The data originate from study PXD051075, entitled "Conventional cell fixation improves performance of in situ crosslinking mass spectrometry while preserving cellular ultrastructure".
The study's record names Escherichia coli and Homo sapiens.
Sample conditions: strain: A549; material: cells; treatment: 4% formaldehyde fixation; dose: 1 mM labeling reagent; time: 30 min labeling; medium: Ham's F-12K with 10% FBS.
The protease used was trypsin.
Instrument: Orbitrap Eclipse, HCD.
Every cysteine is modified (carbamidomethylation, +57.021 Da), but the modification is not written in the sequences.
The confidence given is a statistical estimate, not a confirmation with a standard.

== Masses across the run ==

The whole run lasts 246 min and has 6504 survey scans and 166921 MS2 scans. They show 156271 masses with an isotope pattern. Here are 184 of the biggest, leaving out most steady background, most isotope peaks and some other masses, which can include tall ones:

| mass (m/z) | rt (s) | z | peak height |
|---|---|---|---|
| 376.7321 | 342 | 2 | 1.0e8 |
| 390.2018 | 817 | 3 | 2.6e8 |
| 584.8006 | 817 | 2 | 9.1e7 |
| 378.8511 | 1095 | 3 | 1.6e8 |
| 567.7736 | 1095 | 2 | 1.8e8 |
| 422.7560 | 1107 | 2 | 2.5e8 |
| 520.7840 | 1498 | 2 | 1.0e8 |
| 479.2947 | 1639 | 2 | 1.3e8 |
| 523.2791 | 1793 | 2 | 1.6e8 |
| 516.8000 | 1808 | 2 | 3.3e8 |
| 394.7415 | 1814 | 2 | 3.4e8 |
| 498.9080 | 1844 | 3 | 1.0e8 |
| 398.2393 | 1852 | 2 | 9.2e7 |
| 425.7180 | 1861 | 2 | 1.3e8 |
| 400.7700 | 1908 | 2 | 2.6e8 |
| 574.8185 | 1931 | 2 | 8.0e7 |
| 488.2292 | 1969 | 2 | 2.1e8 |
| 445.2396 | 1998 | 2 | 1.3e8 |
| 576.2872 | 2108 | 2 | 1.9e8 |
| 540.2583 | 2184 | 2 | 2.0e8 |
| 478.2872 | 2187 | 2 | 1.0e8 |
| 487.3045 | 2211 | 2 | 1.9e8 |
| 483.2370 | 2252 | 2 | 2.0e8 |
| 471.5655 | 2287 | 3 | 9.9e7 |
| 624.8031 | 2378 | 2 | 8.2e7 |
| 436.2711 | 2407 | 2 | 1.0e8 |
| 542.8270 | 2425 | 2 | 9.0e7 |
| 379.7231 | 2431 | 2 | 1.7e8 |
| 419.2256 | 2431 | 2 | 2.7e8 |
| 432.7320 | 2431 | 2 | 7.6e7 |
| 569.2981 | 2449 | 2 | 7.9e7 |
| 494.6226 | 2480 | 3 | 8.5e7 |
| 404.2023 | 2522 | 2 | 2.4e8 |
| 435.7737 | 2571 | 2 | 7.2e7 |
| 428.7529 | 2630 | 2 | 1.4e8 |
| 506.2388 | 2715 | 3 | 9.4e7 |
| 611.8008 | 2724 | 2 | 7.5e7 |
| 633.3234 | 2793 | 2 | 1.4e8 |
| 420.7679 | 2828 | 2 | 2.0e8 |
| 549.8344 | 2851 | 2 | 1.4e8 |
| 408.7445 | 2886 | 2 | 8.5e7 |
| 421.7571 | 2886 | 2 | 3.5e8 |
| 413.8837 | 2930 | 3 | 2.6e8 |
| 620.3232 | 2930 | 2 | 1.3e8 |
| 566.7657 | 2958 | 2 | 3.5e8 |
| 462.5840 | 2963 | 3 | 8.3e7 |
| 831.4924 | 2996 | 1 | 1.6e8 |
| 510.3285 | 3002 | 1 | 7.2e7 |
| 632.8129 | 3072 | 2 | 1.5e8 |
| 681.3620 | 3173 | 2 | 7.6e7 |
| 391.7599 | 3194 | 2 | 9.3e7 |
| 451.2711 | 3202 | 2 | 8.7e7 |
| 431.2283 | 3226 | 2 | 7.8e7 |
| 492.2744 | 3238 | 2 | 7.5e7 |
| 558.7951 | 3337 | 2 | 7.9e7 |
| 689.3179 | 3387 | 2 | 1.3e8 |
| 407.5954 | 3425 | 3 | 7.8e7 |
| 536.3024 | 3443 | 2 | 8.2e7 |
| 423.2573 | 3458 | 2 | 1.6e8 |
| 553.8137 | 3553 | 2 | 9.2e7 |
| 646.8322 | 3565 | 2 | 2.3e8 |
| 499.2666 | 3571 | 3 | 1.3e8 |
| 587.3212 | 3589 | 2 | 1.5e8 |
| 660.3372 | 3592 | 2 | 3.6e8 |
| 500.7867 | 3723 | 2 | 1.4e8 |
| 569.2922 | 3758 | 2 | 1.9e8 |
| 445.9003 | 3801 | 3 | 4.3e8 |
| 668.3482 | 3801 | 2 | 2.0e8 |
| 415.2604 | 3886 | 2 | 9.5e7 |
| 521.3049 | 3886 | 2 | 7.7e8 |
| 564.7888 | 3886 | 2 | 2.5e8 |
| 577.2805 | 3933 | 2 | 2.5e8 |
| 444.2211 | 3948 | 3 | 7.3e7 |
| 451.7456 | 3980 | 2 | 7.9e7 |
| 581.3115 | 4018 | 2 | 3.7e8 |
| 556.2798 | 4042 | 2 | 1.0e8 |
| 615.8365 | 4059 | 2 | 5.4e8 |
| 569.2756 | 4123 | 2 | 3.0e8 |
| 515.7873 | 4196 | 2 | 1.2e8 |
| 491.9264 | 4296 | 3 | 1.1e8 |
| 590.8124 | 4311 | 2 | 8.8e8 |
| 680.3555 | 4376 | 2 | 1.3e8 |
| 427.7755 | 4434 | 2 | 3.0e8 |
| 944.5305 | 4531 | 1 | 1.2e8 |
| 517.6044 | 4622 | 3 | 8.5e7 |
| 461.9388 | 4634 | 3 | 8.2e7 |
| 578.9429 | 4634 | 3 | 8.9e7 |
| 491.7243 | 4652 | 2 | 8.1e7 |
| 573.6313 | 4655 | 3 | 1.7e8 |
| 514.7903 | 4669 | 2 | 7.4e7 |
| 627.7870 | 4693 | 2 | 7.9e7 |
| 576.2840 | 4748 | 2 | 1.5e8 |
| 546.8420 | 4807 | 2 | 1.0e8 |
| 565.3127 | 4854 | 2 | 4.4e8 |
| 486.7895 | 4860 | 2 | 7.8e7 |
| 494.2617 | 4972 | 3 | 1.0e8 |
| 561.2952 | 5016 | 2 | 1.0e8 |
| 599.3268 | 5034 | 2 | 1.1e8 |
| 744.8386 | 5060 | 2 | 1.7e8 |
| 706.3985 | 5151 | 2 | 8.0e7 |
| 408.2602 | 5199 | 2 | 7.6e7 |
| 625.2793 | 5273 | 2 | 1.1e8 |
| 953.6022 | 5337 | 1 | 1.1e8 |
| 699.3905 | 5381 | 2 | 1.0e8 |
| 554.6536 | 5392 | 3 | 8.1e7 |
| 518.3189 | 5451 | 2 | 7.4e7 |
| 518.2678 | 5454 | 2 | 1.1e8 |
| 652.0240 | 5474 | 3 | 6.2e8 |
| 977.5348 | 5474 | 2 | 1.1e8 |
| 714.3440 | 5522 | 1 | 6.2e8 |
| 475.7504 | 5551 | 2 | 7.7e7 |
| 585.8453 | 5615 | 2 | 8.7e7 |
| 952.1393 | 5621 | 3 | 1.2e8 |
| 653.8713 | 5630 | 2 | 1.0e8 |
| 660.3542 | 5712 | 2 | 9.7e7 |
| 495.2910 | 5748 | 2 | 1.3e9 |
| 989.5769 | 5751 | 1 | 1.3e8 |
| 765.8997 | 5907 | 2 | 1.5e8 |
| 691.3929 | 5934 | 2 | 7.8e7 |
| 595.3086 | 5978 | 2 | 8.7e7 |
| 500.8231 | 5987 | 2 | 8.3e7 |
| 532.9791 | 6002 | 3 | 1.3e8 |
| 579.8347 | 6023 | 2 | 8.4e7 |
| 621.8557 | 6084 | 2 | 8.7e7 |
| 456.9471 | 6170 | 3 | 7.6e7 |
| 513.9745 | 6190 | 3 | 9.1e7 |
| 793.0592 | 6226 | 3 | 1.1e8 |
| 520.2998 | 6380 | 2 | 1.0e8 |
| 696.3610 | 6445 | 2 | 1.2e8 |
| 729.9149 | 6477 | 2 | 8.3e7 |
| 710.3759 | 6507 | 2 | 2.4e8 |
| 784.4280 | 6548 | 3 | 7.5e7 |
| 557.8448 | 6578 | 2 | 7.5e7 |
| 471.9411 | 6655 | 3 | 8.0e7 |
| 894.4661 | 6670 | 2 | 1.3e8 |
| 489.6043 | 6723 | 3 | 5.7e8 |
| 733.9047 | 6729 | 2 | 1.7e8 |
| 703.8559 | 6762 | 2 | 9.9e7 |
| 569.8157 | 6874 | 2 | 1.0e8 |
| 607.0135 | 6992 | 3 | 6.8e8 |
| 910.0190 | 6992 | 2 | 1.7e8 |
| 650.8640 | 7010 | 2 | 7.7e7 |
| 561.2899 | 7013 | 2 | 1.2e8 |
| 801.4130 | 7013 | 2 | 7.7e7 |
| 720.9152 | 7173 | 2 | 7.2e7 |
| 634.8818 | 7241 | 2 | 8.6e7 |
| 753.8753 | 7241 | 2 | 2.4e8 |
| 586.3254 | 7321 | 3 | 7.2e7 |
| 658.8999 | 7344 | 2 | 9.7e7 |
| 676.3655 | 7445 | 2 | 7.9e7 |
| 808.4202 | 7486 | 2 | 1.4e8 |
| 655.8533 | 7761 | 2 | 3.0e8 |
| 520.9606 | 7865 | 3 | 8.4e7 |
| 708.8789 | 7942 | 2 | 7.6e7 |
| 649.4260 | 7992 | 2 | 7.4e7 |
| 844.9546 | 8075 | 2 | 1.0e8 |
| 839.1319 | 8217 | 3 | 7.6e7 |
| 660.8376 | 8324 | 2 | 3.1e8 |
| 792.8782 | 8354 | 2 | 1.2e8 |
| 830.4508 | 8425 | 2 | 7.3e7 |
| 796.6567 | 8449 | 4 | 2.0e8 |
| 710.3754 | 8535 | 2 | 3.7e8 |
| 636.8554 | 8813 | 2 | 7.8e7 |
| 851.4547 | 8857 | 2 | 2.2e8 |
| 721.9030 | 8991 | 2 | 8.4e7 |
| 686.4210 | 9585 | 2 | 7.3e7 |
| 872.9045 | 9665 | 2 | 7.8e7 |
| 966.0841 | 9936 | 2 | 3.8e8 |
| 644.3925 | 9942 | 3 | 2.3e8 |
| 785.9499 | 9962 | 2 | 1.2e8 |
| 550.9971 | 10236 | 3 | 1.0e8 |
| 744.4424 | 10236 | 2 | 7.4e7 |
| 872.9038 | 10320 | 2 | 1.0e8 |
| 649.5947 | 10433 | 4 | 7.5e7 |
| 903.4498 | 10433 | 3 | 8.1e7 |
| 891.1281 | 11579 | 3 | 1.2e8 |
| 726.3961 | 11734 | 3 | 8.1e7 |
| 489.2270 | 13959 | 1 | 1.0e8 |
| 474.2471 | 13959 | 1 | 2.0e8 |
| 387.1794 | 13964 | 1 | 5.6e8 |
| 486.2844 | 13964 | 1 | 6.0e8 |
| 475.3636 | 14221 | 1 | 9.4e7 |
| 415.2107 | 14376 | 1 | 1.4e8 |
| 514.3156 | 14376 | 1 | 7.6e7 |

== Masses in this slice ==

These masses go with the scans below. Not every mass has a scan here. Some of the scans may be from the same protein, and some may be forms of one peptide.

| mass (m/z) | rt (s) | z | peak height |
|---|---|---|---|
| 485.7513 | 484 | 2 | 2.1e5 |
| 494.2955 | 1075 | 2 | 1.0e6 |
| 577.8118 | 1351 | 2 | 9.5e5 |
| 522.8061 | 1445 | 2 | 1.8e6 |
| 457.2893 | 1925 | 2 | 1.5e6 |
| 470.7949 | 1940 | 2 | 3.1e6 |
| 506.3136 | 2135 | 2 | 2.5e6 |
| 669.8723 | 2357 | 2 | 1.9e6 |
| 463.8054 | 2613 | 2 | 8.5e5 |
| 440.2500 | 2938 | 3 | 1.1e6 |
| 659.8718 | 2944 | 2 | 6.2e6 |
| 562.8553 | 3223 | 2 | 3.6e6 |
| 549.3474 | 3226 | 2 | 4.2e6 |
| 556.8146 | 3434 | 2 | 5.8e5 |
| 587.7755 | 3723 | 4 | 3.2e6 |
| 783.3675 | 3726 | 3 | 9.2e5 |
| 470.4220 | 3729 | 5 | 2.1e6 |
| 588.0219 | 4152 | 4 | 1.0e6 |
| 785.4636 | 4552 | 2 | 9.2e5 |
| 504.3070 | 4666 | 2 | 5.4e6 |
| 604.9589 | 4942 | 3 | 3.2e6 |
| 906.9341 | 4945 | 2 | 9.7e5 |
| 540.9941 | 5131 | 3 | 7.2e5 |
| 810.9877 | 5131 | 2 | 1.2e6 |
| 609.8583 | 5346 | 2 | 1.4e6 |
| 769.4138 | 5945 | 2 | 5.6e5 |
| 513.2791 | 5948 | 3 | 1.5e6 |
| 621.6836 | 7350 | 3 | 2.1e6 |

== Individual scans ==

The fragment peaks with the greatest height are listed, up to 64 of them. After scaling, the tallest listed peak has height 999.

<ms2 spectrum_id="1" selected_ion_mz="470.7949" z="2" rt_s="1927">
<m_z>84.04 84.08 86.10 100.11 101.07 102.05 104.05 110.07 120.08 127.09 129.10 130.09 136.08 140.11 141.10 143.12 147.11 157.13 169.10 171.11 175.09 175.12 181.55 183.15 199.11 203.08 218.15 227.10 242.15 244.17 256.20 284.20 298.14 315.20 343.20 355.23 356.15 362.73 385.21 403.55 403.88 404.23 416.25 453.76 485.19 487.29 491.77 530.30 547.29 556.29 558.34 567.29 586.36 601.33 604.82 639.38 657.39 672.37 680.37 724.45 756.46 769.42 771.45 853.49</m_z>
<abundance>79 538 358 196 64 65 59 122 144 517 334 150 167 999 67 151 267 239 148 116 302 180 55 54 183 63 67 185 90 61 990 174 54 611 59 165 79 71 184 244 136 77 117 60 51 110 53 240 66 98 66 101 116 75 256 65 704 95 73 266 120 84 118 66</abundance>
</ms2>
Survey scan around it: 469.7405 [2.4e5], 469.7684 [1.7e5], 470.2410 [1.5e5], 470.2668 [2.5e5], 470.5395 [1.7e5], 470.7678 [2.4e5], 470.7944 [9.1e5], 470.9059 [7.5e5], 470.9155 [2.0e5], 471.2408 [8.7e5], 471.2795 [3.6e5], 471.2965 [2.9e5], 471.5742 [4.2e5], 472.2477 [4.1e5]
Peptide matches:
1) K(prop)VAVATPAK - 0.90
Protein: Nucleolin (NCL, P19338)
Marked peaks: 147.11: y1 +K, 218.15: y2 +A, 315.20: y3 +P, 416.25: y4 +T, 487.29: y5 +A, 586.36: y6 +V, 657.39: y7 +A, 756.46: y8 +V, 284.20: b2 +K(prop)V, 355.23: b3 +A, 129.10: y1-H2O, 130.09: y1-NH3, 639.38: y7-H2O, 157.13: a1, 256.20: a2, 242.15: int. AVA, 343.20: int. AVAT, 84.08: Imm-K-NH3

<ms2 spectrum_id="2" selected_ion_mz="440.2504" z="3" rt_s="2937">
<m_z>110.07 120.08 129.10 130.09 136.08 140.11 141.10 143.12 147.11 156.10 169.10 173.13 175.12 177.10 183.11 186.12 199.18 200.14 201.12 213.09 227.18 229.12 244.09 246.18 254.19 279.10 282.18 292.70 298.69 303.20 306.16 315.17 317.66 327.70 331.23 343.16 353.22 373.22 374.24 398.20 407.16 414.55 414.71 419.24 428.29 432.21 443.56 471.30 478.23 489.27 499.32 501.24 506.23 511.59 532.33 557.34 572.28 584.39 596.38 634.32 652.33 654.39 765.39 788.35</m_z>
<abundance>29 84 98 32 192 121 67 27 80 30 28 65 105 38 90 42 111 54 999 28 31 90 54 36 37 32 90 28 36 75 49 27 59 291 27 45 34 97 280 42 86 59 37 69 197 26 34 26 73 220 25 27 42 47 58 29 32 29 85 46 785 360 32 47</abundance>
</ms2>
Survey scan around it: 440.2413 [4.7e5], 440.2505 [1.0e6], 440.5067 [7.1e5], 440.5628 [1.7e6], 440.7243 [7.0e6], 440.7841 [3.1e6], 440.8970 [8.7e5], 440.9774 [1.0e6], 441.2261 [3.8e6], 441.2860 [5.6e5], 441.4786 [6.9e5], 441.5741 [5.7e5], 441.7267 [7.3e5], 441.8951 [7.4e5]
Peptide matches:
1) PDPAK(prop)SAPAPK(prop)K - 0.90
Protein: Histone H2B type 1-H (H2BC9, Q93079) (or a close relative)
Marked peaks: 147.11: y1 +K, 331.23: y2 +K(prop), 428.29: y3 +P, 499.32: y4 +A, 596.38: y5 +P, 298.69: y5^2, 213.09: b2 +PD, 652.33: b6, 129.10: y1-H2O, 130.09: y1-NH3, 634.32: b6-H2O, 317.66: b6-H2O^2, 353.22: int. PAK(prop)

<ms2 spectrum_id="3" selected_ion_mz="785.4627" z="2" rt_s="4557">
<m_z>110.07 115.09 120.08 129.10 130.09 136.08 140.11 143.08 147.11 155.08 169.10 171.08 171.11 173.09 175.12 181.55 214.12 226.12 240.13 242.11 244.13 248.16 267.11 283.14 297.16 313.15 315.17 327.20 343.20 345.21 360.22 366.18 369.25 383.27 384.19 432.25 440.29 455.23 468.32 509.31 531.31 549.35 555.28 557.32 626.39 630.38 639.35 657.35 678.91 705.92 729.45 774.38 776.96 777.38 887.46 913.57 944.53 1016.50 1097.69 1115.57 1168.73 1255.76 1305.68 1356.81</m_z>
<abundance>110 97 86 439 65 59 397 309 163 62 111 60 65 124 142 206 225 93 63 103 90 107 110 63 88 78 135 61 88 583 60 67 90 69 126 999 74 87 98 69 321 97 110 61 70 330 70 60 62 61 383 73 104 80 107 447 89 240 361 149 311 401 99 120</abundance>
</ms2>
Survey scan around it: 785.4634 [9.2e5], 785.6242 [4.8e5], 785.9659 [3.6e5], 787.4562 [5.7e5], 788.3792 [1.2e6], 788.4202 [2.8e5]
Peptide matches:
1) AAATSAK(prop)K(prop)VVVSPTK - 0.90
Protein: Nucleolin (NCL, P19338)
Marked peaks: 147.11: y1 +K, 248.16: y2 +T, 345.21: y3 +P, 432.25: y4 +S, 531.31: y5 +V, 630.38: y6 +V, 729.45: y7 +V, 913.57: y8 +K(prop), 1097.69: y9 +K(prop), 549.35: y9^2, 1168.73: y10 +A, 1255.76: y11 +S, 1356.81: y12 +T, 678.91: y12^2, 143.08: b2 +AA, 214.12: b3 +A, 315.17: b4 +T, 657.35: b7 +SAK(prop), 129.10: y1-H2O, 130.09: y1-NH3, 327.20: y3-H2O, 297.16: b4-H2O, 384.19: b5-H2O, 455.23: b6-H2O, 639.35: b7-H2O, 115.09: a2, 155.08: int. AT-H2O, 173.09: int. AT, 226.12: int. AAT-H2O, 244.13: int. AAT, 343.20: int. SAK(prop), 369.25: int. K(prop)K(prop), 383.27: int. K(prop)VV, 440.29: int. AK(prop)K(prop), 468.32: int. K(prop)K(prop)V

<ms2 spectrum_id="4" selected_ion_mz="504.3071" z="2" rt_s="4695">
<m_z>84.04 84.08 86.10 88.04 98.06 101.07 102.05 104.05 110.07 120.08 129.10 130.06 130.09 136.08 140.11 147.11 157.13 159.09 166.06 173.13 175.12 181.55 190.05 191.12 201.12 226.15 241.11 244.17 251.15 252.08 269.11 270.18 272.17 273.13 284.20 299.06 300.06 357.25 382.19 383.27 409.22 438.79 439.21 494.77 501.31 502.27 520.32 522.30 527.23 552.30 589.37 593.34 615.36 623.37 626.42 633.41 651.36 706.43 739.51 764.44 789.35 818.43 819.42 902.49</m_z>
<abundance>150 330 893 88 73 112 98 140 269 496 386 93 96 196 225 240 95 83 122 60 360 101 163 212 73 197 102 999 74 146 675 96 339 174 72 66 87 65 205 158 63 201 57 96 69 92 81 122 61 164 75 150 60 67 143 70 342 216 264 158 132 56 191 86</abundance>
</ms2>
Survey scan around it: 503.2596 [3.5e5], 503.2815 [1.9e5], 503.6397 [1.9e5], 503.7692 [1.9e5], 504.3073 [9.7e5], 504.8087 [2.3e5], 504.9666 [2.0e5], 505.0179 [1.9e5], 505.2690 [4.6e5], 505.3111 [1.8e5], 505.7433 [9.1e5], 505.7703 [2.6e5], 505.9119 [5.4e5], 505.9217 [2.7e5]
Peptide matches:
1) MHLGLVIPK - 0.99
Protein: Aspartyl/asparaginyl beta-hydroxylase (ASPH, Q12797)
Marked peaks: 147.11: y1 +K, 244.17: y2 +P, 357.25: y3 +I, 626.42: y6 +GLV, 739.51: y7 +L, 438.79: y8^2 +H, 269.11: b2 +MH, 382.19: b3 +L, 439.21: b4 +G, 552.30: b5 +L, 651.36: b6 +V, 764.44: b7 +I, 129.10: y1-H2O, 130.09: y1-NH3, 226.15: y2-H2O, 241.11: a2, 623.37: a6, 251.15: int. HL, 270.18: int. GLV, 284.20: int. LGL, 383.27: int. LGLV, 84.08: Imm-K-NH3, 86.10: Imm-L/I, 104.05: Imm-M, 110.07: Imm-H

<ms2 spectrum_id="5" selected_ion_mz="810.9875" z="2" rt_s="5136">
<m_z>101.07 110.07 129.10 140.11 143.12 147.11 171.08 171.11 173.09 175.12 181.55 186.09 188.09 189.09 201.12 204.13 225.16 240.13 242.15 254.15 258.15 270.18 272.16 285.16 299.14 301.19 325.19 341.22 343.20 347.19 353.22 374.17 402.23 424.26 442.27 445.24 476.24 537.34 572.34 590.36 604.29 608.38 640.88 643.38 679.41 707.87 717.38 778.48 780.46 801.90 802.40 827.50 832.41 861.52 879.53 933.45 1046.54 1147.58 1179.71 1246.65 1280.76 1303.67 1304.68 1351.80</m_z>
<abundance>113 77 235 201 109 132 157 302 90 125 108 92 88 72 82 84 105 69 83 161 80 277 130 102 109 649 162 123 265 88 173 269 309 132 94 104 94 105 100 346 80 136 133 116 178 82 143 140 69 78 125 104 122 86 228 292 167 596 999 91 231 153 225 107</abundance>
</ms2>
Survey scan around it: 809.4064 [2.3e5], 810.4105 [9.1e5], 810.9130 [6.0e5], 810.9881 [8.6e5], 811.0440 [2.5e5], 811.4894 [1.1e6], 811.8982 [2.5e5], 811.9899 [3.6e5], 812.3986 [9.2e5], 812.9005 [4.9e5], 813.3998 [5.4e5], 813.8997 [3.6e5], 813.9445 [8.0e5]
Peptide matches:
1) VAVATPAK(prop)K(prop)AAVTPGK - 0.90
Protein: Nucleolin (NCL, P19338)
Marked peaks: 147.11: y1 +K, 204.13: y2 +G, 301.19: y3 +P, 402.23: y4 +T, 572.34: y6 +AV, 643.38: y7 +A, 827.50: y8 +K(prop), 1179.71: y11 +PAK(prop), 590.36: y11^2, 1280.76: y12 +T, 640.88: y12^2, 1351.80: y13 +A, 171.11: b2 +VA, 270.18: b3 +V, 341.22: b4 +A, 442.27: b5 +T, 129.10: y1-H2O, 424.26: b5-H2O, 143.12: a2, 242.15: int. AVA, 254.15: int. VAT-H2O, 272.16: int. VAT, 343.20: int. AVAT, 353.22: int. PAK(prop), 537.34: int. PAK(prop)K(prop), 608.38: int. PAK(prop)K(prop)A, 679.41: int. PAK(prop)K(prop)AA

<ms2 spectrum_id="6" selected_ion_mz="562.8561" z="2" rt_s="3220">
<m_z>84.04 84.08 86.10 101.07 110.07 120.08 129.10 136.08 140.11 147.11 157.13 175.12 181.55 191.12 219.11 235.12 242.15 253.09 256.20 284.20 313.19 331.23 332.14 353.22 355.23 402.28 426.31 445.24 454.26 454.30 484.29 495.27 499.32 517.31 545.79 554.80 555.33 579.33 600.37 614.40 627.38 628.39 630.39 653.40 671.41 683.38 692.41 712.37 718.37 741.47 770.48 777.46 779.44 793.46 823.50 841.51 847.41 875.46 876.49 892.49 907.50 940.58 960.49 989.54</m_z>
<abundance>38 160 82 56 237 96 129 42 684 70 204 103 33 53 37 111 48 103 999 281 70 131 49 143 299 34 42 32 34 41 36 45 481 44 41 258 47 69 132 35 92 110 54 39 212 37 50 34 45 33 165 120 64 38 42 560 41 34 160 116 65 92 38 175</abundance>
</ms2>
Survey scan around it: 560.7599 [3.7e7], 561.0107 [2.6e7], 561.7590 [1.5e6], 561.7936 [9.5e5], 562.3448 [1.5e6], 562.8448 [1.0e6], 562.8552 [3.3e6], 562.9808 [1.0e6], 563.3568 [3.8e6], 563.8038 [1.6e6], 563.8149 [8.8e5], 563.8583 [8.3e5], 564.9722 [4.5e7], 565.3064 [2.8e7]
Compared with scan 1, the neutral mass is about 184.12 Da heavier. Recurring here: that scan's b2, b3 and y1. Shifted by that mass: that scan's y3 to 499.32 (y4 here), y4 to 600.37 (y5 here), y5 to 671.41 (y6 here), y6 to 770.48 (y7 here), y7 to 841.51 (y8 here).
Peptide matches:
1) K(prop)VAVATPAK(prop)K - 0.90
Protein: Nucleolin (NCL, P19338)
Marked peaks: 147.11: y1 +K, 331.23: y2 +K(prop), 499.32: y4 +PA, 600.37: y5 +T, 671.41: y6 +A, 770.48: y7 +V, 841.51: y8 +A, 940.58: y9 +V, 284.20: b2 +K(prop)V, 355.23: b3 +A, 454.30: b4 +V, 129.10: y1-H2O, 653.40: y6-H2O, 823.50: y8-H2O, 353.22: b7-H2O^2, 157.13: a1, 256.20: a2, 426.31: a4, 242.15: int. AVA, 84.08: Imm-K-NH3

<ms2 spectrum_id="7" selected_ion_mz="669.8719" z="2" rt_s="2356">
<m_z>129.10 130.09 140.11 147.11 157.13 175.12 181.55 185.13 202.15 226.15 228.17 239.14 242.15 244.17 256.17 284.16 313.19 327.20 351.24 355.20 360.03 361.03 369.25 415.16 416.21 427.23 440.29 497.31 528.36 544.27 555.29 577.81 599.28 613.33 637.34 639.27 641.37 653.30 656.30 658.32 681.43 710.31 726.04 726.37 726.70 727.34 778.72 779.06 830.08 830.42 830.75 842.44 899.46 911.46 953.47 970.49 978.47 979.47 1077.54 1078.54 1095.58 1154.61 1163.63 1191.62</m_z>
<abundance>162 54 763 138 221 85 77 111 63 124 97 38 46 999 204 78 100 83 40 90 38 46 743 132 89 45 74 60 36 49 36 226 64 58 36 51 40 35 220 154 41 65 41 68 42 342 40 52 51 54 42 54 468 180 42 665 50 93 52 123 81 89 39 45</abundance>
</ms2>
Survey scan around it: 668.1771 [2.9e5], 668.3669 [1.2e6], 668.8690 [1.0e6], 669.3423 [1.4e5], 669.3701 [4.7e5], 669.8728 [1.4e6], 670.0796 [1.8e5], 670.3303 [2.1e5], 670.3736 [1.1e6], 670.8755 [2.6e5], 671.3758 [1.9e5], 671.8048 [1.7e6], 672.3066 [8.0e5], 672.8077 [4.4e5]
Peptide matches:
1) LAK(prop)AGK(prop)NQGDPK - 0.90
Protein: Nucleolin (NCL, P19338)
Marked peaks: 147.11: y1 +K, 244.17: y2 +P, 416.21: y4 +GD, 544.27: y5 +Q, 658.32: y6 +N, 842.44: y7 +K(prop), 899.46: y8 +G, 970.49: y9 +A, 1154.61: y10 +K(prop), 577.81: y10^2, 613.33: y11^2 +A, 185.13: b2 +LA, 369.25: b3 +K(prop), 440.29: b4 +A, 497.31: b5 +G, 681.43: b6 +K(prop), 1095.58: b10, 129.10: y1-H2O, 130.09: y1-NH3, 226.15: y2-H2O, 953.47: y9-NH3, 351.24: b3-H2O, 1078.54: b10-NH3, 157.13: a2, 228.17: int. AK(prop)-CO, 242.15: int. GK(prop), 256.17: int. AK(prop), 313.19: int. K(prop)AG, 327.20: int. AK(prop)A, 415.16: int. NQGD, 427.23: int. K(prop)NQ

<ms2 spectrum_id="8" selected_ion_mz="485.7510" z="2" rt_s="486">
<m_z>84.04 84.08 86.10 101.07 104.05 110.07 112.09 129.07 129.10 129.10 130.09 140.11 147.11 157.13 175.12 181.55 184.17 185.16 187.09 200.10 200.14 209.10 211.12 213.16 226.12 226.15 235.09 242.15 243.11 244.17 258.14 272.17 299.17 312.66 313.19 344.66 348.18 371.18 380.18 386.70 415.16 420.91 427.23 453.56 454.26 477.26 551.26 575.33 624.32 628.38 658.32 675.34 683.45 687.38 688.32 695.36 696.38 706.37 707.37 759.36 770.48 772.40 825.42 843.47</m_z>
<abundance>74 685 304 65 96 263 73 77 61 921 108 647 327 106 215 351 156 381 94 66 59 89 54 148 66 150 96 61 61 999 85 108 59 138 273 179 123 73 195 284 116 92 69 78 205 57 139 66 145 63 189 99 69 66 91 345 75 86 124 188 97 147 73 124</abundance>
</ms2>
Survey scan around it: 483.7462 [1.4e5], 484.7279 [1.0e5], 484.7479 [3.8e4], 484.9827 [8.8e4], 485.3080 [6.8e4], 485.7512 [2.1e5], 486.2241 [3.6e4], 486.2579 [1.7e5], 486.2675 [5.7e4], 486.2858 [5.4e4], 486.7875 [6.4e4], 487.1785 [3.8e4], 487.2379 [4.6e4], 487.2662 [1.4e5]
Relative to scan 7, this peptide measures about 368.24 Da lighter. Shared peaks include that scan's y1, y2 and y6. Shifted by that mass: scan 7's b5 to 129.07 (b2 here), b6 to 313.19 (b3 here).
Peptide matches:
1) AGK(prop)NQGDPK - 0.90
Protein: Nucleolin (NCL, P19338)
Marked peaks: 147.11: y1 +K, 244.17: y2 +P, 658.32: y6, 129.07: b2 +AG, 313.19: b3 +K(prop), 427.23: b4 +N, 129.10: y1-H2O, 130.09: y1-NH3, 226.15: y2-H2O, 101.07: a2, 84.04: Imm-Q-NH3, 84.08: Imm-K-NH3

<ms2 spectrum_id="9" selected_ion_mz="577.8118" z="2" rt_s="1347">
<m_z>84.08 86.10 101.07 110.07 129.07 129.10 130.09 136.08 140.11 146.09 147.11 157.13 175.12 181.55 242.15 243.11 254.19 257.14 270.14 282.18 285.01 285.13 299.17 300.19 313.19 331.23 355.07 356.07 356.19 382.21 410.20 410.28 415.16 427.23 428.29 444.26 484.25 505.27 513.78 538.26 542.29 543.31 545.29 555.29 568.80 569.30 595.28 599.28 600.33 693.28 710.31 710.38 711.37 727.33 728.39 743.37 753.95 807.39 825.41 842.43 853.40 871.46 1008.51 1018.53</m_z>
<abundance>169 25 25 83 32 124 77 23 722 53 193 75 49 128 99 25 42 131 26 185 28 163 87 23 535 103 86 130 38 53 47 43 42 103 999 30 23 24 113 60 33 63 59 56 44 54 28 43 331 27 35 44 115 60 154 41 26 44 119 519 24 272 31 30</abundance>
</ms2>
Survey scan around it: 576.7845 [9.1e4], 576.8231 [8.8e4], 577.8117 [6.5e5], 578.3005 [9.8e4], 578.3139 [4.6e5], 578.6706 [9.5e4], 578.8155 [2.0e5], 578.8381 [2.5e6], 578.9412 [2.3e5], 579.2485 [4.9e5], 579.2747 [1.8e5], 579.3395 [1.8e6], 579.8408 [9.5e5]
Compared with scan 8, the neutral mass is about 184.12 Da heavier. Recurring here: that scan's b2, b3, b4 and y1. Shifted by that mass: scan 8's y2 to 428.29 (y3 here), y6 to 842.43 (y7 here).
Peptide matches:
1) AGK(prop)NQGDPK(prop)K - 0.90
Protein: Nucleolin (NCL, P19338)
Marked peaks: 147.11: y1 +K, 331.23: y2 +K(prop), 428.29: y3 +P, 543.31: y4 +D, 600.33: y5 +G, 728.39: y6 +Q, 842.43: y7 +N, 513.78: y8^2 +K(prop), 542.29: y9^2 +G, 129.07: b2 +AG, 313.19: b3 +K(prop), 427.23: b4 +N, 555.29: b5 +Q, 727.33: b7 +GD, 1008.51: b9 +PK(prop), 129.10: y1-H2O, 130.09: y1-NH3, 410.28: y3-H2O, 710.38: y6-H2O, 711.37: y6-NH3, 825.41: y7-NH3, 505.27: y8-NH3^2, 410.20: b4-NH3, 538.26: b5-NH3, 595.28: b6-NH3, 710.31: b7-NH3, 101.07: a2, 568.80: parent-H2O^2, 569.30: parent-NH3^2, 242.15: int. GK(prop), 243.11: int. NQ, 254.19: int. PK(prop)-CO, 282.18: int. PK(prop), 299.17: int. K(prop)N, 356.19: int. GK(prop)N, 415.16: int. NQGD, 484.25: int. GK(prop)NQ, 84.08: Imm-K-NH3

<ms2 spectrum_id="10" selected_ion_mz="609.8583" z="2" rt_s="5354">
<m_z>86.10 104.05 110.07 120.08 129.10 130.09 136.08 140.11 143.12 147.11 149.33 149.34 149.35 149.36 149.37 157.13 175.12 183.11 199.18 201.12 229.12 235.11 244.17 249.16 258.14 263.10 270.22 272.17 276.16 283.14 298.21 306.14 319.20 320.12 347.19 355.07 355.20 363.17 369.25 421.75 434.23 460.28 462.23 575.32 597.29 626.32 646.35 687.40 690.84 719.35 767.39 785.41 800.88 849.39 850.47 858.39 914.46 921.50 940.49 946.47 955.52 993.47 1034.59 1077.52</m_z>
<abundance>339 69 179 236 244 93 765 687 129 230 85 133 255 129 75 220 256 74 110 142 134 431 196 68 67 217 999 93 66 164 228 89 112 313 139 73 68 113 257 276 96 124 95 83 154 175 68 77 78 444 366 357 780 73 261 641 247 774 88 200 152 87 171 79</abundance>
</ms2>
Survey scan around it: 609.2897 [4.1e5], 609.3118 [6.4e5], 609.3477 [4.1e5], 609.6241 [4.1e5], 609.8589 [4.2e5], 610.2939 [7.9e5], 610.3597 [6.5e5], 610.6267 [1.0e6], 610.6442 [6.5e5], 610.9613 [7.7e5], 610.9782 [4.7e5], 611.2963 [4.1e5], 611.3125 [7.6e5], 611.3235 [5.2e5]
Peptide matches:
1) K(prop)LAYQVLAEK - 0.90
Protein: Condensin complex subunit 3 (NCAPG, Q9BPX3)
Marked peaks: 147.11: y1 +K, 276.16: y2 +E, 347.19: y3 +A, 460.28: y4 +L, 687.40: y6 +QV, 850.47: y7 +Y, 921.50: y8 +A, 1034.59: y9 +L, 298.21: b2 +K(prop)L, 369.25: b3 +A, 129.10: y1-H2O, 130.09: y1-NH3, 258.14: y2-H2O, 157.13: a1, 270.22: a2, 363.17: int. AYQ, 462.23: int. AYQV, 86.10: Imm-L/I, 136.08: Imm-Y

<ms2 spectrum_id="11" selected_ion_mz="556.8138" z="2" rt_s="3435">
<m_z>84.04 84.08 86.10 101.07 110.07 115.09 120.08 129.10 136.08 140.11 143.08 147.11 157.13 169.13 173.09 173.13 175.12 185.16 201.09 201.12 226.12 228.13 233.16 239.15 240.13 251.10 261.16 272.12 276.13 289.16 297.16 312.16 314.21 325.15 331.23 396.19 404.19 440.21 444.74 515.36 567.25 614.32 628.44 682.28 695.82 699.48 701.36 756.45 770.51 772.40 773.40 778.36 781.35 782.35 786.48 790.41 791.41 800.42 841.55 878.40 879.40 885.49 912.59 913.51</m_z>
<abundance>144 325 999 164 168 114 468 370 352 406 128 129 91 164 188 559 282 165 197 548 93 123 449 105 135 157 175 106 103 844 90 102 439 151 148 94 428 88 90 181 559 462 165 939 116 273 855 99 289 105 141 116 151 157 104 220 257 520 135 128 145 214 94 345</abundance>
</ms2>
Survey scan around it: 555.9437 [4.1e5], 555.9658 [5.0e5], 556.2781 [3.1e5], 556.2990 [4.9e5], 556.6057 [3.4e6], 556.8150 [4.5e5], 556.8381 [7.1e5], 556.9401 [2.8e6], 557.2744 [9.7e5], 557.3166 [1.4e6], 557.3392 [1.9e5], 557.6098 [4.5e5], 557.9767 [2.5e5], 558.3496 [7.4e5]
Peptide matches:
1) VQEAIIHFR - 0.90
Protein: Anaphase-promoting complex subunit 7 (ANAPC7, Q9UJX3)
Marked peaks: 175.12: y1 +R, 756.45: y6, 885.49: y7 +E, 228.13: b2 +VQ, 84.04: Imm-E-H2O, 86.10: Imm-L/I, 101.07: Imm-Q, 110.07: Imm-H, 120.08: Imm-F
Probably co-isolated: IFQKGESPVDYDGGR [z=3] - 261.16: b2, 289.16: y3, 404.19: y4, 567.25: y5, 682.28: y6, 781.35: y7, 790.41: b7, 878.40: y8

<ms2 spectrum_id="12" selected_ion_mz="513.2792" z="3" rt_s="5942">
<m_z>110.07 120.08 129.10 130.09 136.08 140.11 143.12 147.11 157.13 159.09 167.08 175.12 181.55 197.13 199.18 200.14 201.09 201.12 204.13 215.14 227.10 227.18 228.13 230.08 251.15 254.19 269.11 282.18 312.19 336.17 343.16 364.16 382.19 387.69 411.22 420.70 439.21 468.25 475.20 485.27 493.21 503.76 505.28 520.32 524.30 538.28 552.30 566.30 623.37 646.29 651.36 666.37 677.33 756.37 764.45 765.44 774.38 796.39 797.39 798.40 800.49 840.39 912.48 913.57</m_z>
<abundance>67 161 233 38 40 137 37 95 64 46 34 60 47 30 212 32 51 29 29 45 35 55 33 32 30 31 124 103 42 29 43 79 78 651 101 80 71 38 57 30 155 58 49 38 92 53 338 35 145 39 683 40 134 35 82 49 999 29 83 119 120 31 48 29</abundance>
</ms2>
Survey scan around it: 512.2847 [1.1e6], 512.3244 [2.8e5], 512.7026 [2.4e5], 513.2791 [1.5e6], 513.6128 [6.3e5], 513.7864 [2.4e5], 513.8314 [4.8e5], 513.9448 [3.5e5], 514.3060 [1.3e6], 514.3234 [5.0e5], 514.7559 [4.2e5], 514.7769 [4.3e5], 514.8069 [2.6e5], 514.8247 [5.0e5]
Compared with scan 4, this peptide measures about 530.22 Da heavier. Recurring here: that scan's b2, b3, b4, b5, b6, b7 and y1. Shifted by that mass: scan 4's y2 to 774.38 (y6 here).
Peptide matches:
1) MHLGLVIPK(prop)EGCK - 0.90
Protein: Aspartyl/asparaginyl beta-hydroxylase (ASPH, Q12797)
Marked peaks: 147.11: y1 +K, 364.16: y3 +GC, 493.21: y4 +E, 677.33: y5 +K(prop), 774.38: y6 +P, 387.69: y6^2, 269.11: b2 +MH, 382.19: b3 +L, 439.21: b4 +G, 552.30: b5 +L, 651.36: b6 +V, 764.45: b7 +I, 129.10: y1-H2O, 130.09: y1-NH3, 475.20: y4-H2O, 756.37: y6-H2O, 524.30: a5, 623.37: a6, 251.15: int. HL, 254.19: int. PK(prop)-CO, 282.18: int. PK(prop), 411.22: int. PK(prop)E, 468.25: int. PK(prop)EG, 110.07: Imm-H

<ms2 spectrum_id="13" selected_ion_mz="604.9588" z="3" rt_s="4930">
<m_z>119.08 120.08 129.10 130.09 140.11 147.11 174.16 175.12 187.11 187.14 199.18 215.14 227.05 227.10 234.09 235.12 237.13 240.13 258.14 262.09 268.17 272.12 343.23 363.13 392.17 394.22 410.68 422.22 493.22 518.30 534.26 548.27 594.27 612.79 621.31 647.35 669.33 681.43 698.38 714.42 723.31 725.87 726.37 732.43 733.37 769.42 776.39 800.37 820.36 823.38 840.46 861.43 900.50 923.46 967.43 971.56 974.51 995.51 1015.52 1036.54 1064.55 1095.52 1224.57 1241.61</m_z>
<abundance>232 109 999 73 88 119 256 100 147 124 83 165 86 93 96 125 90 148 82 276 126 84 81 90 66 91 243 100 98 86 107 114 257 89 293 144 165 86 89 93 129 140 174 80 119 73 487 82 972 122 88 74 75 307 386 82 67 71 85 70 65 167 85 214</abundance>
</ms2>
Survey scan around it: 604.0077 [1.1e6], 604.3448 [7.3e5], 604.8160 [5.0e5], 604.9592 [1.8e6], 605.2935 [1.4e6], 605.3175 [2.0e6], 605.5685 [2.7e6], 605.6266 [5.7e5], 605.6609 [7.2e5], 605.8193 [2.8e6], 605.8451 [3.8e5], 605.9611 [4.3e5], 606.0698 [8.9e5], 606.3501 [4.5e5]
Peptide matches:
1) TCTLLEKFPETTGCR - 0.99
Protein: Aspartyl/asparaginyl beta-hydroxylase (ASPH, Q12797)
Marked peaks: 175.12: y1 +R, 392.17: y3 +GC, 493.22: y4 +T, 594.27: y5 +T, 723.31: y6 +E, 820.36: y7 +P, 410.68: y7^2, 967.43: y8 +F, 1095.52: y9 +K, 548.27: y9^2, 1224.57: y10 +E, 612.79: y10^2, 669.33: y11^2 +L, 725.87: y12^2 +L, 776.39: y13^2 +T, 262.09: b2 +TC, 363.13: b3 +T, 234.09: a2, 518.30: int. LEKF, 120.08: Imm-F, 726.37: y12^2 iso1
Probably co-isolated: IKPHLMSQELPEDWDKQPVK [z=4] - 147.11: y1, 343.23: y3, 714.42: y6, 1015.52: y8, 1064.55: b9, 1241.61: y10

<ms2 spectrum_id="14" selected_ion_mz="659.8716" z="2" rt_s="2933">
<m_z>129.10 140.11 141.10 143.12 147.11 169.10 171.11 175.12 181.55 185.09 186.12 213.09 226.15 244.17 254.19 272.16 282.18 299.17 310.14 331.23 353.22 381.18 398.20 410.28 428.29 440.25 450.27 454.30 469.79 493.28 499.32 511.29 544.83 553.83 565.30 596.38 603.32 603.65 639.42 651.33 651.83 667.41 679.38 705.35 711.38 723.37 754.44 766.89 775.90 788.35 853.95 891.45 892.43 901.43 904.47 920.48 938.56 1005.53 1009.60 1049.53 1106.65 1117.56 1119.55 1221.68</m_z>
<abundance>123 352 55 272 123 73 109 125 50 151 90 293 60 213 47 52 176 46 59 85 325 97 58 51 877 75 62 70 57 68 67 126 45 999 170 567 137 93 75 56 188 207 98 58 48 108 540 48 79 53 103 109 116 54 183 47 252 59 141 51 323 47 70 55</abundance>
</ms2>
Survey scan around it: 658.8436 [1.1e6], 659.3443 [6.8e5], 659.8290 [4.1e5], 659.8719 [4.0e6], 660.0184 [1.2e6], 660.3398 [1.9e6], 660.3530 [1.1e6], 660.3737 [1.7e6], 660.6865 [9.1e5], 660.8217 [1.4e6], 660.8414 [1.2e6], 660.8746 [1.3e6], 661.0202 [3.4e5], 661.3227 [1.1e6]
The same neutral mass as scan 2, in a different charge state and at about the same time. Shared peaks include scan 2's b2, y1, y2, y3, y4 and y5.
Peptide matches:
1) PDPAK(prop)SAPAPK(prop)K - 0.90
Protein: Histone H2B type 1-H (H2BC9, Q93079) (or a close relative)
Marked peaks: 147.11: y1 +K, 331.23: y2 +K(prop), 428.29: y3 +P, 499.32: y4 +A, 596.38: y5 +P, 667.41: y6 +A, 754.44: y7 +S, 938.56: y8 +K(prop), 469.79: y8^2, 1009.60: y9 +A, 1106.65: y10 +P, 553.83: y10^2, 1221.68: y11 +D, 213.09: b2 +PD, 310.14: b3 +P, 381.18: b4 +A, 565.30: b5 +K(prop), 723.37: b7 +SA, 891.45: b9 +PA, 129.10: y1-H2O, 410.28: y3-H2O, 544.83: y10-H2O^2, 705.35: b7-H2O, 185.09: a2, 141.10: int. PA-CO, 169.10: int. PA, 244.17: int. K(prop)S-CO, 254.19: int. PK(prop)-CO, 272.16: int. K(prop)S, 282.18: int. PK(prop), 353.22: int. PAK(prop), 440.25: int. PAK(prop)S, 450.27: int. PAPK(prop), 511.29: int. PAK(prop)SA

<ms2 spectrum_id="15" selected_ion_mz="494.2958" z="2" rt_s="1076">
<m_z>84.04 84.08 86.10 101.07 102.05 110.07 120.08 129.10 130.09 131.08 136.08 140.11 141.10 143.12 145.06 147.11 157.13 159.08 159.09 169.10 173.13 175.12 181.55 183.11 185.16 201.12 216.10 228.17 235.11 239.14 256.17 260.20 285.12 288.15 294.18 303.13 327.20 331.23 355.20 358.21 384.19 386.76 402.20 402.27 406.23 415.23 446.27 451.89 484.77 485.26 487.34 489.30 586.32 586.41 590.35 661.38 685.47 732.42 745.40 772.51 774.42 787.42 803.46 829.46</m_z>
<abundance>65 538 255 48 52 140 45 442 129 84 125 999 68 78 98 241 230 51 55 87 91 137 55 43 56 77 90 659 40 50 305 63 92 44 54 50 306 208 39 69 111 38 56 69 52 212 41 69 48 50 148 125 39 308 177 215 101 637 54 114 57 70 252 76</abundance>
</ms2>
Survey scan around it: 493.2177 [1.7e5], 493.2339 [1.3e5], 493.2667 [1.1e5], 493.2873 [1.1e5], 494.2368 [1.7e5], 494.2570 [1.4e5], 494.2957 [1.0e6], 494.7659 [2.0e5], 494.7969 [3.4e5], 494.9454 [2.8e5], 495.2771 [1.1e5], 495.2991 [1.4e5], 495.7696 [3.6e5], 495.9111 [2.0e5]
Peptide matches:
1) K(prop)AAATSAK(prop)K - 0.80
2) (prop)-KAAATSAK(prop)K - 0.10
The fragments leave the site open.
Protein: Nucleolin (NCL, P19338)
Marked peaks (first sequence): 147.11: y1 +K, 331.23: y2 +K(prop), 402.27: y3 +A, 489.30: y4 +S, 590.35: y5 +T, 732.42: y7 +AA, 803.46: y8 +A, 256.17: b2 +K(prop)A, 327.20: b3 +A, 586.32: b6 +ATS, 129.10: y1-H2O, 130.09: y1-NH3, 239.14: b2-NH3, 157.13: a1, 228.17: a2, 84.08: Imm-K-NH3

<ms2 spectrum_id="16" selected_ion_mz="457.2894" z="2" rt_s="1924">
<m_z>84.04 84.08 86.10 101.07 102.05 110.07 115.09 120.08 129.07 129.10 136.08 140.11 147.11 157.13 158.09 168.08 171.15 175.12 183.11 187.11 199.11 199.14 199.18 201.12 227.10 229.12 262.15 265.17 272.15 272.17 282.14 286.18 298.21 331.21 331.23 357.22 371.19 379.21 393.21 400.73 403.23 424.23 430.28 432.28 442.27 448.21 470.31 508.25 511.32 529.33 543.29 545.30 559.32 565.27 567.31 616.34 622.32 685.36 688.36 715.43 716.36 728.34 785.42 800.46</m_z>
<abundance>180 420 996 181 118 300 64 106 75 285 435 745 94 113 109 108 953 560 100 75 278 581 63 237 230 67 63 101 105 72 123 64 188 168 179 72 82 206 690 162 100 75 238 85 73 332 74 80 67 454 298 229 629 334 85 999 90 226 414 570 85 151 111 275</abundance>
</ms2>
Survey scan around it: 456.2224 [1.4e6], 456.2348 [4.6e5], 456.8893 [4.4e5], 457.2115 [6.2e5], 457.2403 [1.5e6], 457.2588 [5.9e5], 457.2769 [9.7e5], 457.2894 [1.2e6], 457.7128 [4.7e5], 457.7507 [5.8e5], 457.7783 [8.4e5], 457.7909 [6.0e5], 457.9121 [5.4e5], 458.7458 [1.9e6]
Peptide matches:
1) VVVSPTK(prop)K - 0.90
Protein: Nucleolin (NCL, P19338)
Marked peaks: 147.11: y1 +K, 331.23: y2 +K(prop), 432.28: y3 +T, 529.33: y4 +P, 265.17: y4^2, 715.43: y6 +VS, 199.14: b2 +VV, 298.21: b3 +V, 129.10: y1-H2O, 511.32: y4-H2O, 171.15: a2, 286.18: int. VVS, 84.08: Imm-K-NH3

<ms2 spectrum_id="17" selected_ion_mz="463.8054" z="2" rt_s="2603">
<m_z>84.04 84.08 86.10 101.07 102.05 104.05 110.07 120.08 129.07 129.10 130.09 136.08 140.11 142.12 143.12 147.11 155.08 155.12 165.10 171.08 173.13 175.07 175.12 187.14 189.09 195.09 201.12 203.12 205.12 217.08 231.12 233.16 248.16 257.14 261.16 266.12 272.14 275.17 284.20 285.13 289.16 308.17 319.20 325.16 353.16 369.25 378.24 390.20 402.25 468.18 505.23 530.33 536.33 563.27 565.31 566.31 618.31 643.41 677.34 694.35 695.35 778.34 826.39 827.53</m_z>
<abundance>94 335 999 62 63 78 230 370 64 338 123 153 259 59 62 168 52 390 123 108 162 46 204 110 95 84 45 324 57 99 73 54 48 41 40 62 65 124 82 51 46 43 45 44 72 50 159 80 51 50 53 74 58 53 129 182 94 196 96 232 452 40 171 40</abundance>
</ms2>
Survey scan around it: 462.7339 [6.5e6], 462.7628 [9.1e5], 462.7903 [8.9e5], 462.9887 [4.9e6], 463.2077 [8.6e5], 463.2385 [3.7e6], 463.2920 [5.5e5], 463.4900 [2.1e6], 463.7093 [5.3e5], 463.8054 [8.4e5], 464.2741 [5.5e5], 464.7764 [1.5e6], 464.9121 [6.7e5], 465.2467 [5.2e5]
Peptide matches:
1) VK(prop)LAK(prop)AGK - 0.75
Protein: Nucleolin (NCL, P19338), if the peptide is right
Marked peaks: 147.11: y1 +K, 275.17: y3 +AG, 530.33: y5 +AK(prop), 643.41: y6 +L, 827.53: y7 +K(prop), 284.20: b2 +VK(prop), 129.10: y1-H2O, 130.09: y1-NH3, 369.25: int. K(prop)LA, 84.08: Imm-K-NH3, 86.10: Imm-L/I

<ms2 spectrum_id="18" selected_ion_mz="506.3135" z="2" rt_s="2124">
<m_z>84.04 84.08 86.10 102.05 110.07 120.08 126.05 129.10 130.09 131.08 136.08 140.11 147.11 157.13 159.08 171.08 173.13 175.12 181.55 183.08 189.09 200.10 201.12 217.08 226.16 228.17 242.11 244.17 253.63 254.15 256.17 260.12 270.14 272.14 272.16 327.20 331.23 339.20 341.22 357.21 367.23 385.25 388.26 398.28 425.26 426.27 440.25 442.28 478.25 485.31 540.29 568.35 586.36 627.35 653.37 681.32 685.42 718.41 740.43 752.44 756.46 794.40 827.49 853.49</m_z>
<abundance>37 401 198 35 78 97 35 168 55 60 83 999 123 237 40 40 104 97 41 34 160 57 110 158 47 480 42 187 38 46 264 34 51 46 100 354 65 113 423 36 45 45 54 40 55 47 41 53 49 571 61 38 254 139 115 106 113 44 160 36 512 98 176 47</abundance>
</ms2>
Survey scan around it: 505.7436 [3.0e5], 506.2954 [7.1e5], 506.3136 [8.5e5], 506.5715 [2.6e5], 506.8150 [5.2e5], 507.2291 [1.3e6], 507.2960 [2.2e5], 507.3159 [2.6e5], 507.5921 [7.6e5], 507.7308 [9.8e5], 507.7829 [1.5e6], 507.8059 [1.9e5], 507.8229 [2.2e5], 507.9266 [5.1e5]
Peptide matches:
1) K(prop)AAVTPGK(prop)K - 0.90
Protein: Nucleolin (NCL, P19338)
Marked peaks: 147.11: y1 +K, 331.23: y2 +K(prop), 388.26: y3 +G, 485.31: y4 +P, 586.36: y5 +T, 685.42: y6 +V, 756.46: y7 +A, 256.17: b2 +K(prop)A, 327.20: b3 +A, 426.27: b4 +V, 129.10: y1-H2O, 130.09: y1-NH3, 568.35: y5-H2O, 157.13: a1, 228.17: a2, 398.28: a4, 254.15: int. AVT-H2O, 272.16: int. AVT, 339.20: int. PGK(prop), 440.25: int. TPGK(prop), 84.08: Imm-K-NH3

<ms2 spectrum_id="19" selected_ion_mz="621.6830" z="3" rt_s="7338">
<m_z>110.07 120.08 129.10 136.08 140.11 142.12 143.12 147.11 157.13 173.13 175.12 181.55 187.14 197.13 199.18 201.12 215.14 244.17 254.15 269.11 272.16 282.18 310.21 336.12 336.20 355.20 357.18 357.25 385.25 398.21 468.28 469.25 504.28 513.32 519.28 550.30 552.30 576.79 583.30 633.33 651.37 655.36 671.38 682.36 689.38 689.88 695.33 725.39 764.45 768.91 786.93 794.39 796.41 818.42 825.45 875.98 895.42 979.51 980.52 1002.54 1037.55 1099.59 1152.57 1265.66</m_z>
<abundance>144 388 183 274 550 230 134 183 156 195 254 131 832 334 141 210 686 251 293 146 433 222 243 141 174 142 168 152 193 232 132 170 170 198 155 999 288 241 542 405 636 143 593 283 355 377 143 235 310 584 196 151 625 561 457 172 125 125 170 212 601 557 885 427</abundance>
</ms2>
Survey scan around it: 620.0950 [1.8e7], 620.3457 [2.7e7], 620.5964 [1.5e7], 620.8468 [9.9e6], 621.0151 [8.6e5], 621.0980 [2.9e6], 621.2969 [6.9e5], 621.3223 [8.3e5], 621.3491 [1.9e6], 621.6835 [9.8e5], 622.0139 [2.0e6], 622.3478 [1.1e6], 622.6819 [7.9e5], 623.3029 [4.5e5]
Against scan 12, the neutral mass is about 325.21 Da heavier. Shared peaks include that scan's b2, b5, b6 and b7. Moved by the same mass, divided by the ion's charge: that scan's y3 to 689.38 (y5 here), y4 to 818.42 (y6 here), y5 to 1002.54 (y7 here), y6 to 1099.59 (y8 here), y6^2 to 550.30 (y8^2 here).
Peptide matches:
1) MHLGLVIPK(prop)EGCK(prop)IR - 0.90
Protein: Aspartyl/asparaginyl beta-hydroxylase (ASPH, Q12797)
Marked peaks: 175.12: y1 +R, 689.38: y5, 818.42: y6 +E, 1002.54: y7 +K(prop), 1099.59: y8 +P, 550.30: y8^2, 269.11: b2 +MH, 552.30: b5 +LGL, 651.37: b6 +V, 764.45: b7 +I, 310.21: int. VIP, 110.07: Imm-H

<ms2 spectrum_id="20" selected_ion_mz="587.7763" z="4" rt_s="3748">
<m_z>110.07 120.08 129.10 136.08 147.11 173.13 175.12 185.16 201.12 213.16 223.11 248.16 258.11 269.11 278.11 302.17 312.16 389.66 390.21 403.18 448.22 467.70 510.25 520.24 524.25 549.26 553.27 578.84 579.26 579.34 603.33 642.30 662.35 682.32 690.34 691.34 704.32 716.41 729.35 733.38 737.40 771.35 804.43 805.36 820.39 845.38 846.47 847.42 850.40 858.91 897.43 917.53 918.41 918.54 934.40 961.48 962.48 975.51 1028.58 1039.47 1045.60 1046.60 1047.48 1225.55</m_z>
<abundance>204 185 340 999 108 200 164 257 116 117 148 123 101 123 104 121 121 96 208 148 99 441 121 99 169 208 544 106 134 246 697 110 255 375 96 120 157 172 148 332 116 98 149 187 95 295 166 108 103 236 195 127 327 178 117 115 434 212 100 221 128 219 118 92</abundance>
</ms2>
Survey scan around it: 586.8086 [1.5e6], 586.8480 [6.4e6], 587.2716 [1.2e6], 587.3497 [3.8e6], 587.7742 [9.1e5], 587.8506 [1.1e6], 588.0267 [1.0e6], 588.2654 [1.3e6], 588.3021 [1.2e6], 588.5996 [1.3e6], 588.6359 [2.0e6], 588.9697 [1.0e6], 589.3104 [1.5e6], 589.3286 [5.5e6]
Peptide matches:
1) YSIMHPGTHVWPHTGPTNCR - 0.90
Protein: Aspartyl/asparaginyl beta-hydroxylase (ASPH, Q12797)
Marked peaks: 175.12: y1 +R, 704.32: y6, 805.36: y7 +T, 403.18: y7^2, 1039.47: y9 +PH, 520.24: y9^2, 1225.55: y10 +W, 858.91: y15^2, 729.35: b6, 850.40: y15-NH3^2, 223.11: a2, 110.07: Imm-H, 136.08: Imm-Y
Probably co-isolated: FAQHGTFEYEYSQR [z=3] - 390.21: y3, 553.27: y4, 642.30: b6, 682.32: y5, 845.38: y6, 918.41: b8

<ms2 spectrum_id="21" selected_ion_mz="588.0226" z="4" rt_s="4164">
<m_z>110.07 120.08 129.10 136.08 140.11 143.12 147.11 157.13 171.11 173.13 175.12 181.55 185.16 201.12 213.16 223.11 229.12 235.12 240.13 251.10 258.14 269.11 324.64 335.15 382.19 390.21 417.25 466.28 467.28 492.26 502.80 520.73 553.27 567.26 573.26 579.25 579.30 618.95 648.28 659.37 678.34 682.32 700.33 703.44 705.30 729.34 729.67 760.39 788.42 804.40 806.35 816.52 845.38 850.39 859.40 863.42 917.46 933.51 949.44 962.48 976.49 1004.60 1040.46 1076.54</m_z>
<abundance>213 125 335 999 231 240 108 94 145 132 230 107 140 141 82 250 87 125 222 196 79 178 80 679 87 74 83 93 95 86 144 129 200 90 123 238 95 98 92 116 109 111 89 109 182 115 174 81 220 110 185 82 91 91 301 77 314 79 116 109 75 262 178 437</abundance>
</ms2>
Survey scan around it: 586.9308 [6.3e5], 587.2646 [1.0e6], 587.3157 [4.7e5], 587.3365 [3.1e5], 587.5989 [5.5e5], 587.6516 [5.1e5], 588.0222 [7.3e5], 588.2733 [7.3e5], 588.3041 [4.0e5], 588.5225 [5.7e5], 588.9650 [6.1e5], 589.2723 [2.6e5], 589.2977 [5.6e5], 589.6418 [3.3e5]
Relative to scan 20, the neutral mass is about 0.99 Da heavier. Recurring here: that scan's b6 and y1. Moved by the same mass, divided by the ion's charge: scan 20's y6 to 705.30, y7 to 806.35, y9 to 1040.46, y9^2 to 520.73, y15^2 to 859.40.
Peptide matches:
1) YSIMHPGTHVWPHTGPTN(deam)CR - 0.98
Protein: Aspartyl/asparaginyl beta-hydroxylase (ASPH, Q12797)
Marked peaks: 175.12: y1 +R, 335.15: y2 +C, 648.28: y5 +PTN(deam), 324.64: y5^2, 705.30: y6 +G, 806.35: y7 +T, 1040.46: y9 +PH, 520.73: y9^2, 859.40: y15^2, 573.26: y15^3, 618.95: y16^3 +H, 700.33: y18^3 +IM, 251.10: b2 +YS, 729.34: b6, 850.39: y15-H2O^2, 223.11: a2, 173.13: int. SI-CO, 201.12: int. SI, 235.12: int. HP, 269.11: int. MH, 382.19: int. IMH, 492.26: int. PGTHV, 678.34: int. PGTHVW, 110.07: Imm-H, 136.08: Imm-Y

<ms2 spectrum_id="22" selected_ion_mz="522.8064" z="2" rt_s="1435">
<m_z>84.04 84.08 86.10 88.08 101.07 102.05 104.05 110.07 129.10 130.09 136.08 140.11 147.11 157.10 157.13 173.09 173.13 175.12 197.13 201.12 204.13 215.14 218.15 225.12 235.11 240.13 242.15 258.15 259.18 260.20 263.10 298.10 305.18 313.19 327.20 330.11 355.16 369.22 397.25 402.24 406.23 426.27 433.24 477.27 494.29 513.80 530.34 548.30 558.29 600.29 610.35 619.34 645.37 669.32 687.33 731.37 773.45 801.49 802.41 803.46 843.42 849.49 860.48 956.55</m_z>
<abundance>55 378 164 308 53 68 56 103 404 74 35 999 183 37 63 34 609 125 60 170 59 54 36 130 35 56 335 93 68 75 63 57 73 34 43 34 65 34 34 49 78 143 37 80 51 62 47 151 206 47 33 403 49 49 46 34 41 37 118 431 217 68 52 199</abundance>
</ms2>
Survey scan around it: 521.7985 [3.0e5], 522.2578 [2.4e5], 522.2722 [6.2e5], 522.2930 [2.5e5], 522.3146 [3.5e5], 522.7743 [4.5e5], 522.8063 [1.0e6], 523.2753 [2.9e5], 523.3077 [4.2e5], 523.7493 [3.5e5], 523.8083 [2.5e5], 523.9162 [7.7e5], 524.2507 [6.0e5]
Peptide matches:
1) GK(prop)K(prop)AAATSAK - 0.90
Protein: Nucleolin (NCL, P19338)
Marked peaks: 147.11: y1 +K, 218.15: y2 +A, 305.18: y3 +S, 406.23: y4 +T, 477.27: y5 +A, 548.30: y6 +A, 619.34: y7 +A, 803.46: y8 +K(prop), 402.24: y8^2, 494.29: y9^2 +K(prop), 242.15: b2 +GK(prop), 426.27: b3 +K(prop), 129.10: y1-H2O, 130.09: y1-NH3, 201.12: y2-NH3, 225.12: b2-NH3, 513.80: parent-H2O^2, 327.20: int. K(prop)AA, 84.08: Imm-K-NH3

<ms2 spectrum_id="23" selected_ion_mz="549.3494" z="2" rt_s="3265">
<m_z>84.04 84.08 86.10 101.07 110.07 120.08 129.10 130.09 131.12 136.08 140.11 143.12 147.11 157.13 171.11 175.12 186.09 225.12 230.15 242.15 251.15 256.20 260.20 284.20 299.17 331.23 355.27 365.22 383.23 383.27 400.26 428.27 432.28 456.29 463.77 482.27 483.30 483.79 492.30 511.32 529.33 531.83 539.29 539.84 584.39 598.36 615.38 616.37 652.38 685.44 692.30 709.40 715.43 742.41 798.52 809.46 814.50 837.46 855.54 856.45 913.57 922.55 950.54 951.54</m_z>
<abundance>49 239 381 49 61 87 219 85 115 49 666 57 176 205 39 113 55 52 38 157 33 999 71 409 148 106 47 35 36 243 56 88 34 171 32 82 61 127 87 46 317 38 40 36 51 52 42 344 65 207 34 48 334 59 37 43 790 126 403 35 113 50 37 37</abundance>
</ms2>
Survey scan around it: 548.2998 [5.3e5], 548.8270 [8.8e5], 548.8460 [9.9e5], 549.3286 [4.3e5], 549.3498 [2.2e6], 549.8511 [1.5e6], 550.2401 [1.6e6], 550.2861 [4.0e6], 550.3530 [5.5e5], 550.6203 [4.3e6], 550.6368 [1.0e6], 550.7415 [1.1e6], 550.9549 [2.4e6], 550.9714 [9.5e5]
Relative to scan 16, this peptide measures about 184.12 Da heavier. The peaks in common include that scan's y1, y2, y3, y4 and y6. Moved by the same mass: that scan's b2 to 383.27 (b3 here).
Peptide matches:
1) K(prop)VVVSPTK(prop)K - 0.90
Protein: Nucleolin (NCL, P19338)
Marked peaks: 147.11: y1 +K, 331.23: y2 +K(prop), 432.28: y3 +T, 529.33: y4 +P, 616.37: y5 +S, 715.43: y6 +V, 814.50: y7 +V, 913.57: y8 +V, 284.20: b2 +K(prop)V, 383.27: b3 +V, 129.10: y1-H2O, 130.09: y1-NH3, 511.32: y4-H2O, 598.36: y5-H2O, 157.13: a1, 256.20: a2, 355.27: a3, 365.22: int. PTK(prop)-H2O, 383.23: int. PTK(prop), 84.08: Imm-K-NH3

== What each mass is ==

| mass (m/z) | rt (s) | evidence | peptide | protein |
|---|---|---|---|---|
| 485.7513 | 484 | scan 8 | AGK(prop)NQGDPK | NCL |
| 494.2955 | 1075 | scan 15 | K(prop)AAATSAK(prop)K (site uncertain) | NCL |
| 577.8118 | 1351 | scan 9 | AGK(prop)NQGDPK(prop)K | NCL |
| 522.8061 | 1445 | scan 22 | GK(prop)K(prop)AAATSAK | NCL |
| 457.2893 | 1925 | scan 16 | VVVSPTK(prop)K | NCL |
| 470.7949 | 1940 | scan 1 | K(prop)VAVATPAK | NCL |
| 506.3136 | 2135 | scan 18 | K(prop)AAVTPGK(prop)K | NCL |
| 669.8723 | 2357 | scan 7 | LAK(prop)AGK(prop)NQGDPK | NCL |
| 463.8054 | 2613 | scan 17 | VK(prop)LAK(prop)AGK (uncertain) | NCL, if the peptide is right |
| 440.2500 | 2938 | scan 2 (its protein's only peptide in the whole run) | PDPAK(prop)SAPAPK(prop)K | H2BC9 (or a close relative) (rests on one peptide) |
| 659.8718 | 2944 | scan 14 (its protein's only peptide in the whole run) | PDPAK(prop)SAPAPK(prop)K | H2BC9 (or a close relative) (rests on one peptide) |
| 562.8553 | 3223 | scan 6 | K(prop)VAVATPAK(prop)K | NCL |
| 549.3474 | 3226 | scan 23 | K(prop)VVVSPTK(prop)K | NCL |
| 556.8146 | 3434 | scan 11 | VQEAIIHFR | ANAPC7 |
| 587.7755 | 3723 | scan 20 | YSIMHPGTHVWPHTGPTNCR | ASPH |
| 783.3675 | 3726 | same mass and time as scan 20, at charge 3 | YSIMHPGTHVWPHTGPTNCR | ASPH |
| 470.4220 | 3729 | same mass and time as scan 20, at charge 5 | YSIMHPGTHVWPHTGPTNCR | ASPH |
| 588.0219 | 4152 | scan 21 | YSIMHPGTHVWPHTGPTN(deam)CR | ASPH |
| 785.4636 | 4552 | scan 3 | AAATSAK(prop)K(prop)VVVSPTK | NCL |
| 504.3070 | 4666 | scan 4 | MHLGLVIPK | ASPH |
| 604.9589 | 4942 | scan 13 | TCTLLEKFPETTGCR | ASPH |
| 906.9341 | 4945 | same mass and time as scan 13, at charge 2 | TCTLLEKFPETTGCR | ASPH |
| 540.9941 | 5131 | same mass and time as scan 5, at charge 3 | VAVATPAK(prop)K(prop)AAVTPGK | NCL |
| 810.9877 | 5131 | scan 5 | VAVATPAK(prop)K(prop)AAVTPGK | NCL |
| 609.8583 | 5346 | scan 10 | K(prop)LAYQVLAEK | NCAPG |
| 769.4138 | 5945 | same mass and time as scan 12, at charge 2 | MHLGLVIPK(prop)EGCK | ASPH |
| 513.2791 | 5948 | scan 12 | MHLGLVIPK(prop)EGCK | ASPH |
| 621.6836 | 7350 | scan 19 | MHLGLVIPK(prop)EGCK(prop)IR | ASPH |

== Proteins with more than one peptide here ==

- Scans 1, 3, 5, 6, 7, 8, 9, 15, 16, 18, 22 and 23: 12 peptides of Nucleolin (NCL, P19338). These scans cover residues 4-16 and 53-88 of its 710 residues. Scan 17 may belong here too.
- Scans 4, 12, 13, 19, 20 and 21: 5 peptides of Aspartyl/asparaginyl beta-hydroxylase (ASPH, Q12797). These scans cover residues 647-661, 667-686 and 689-703 of its 758 residues.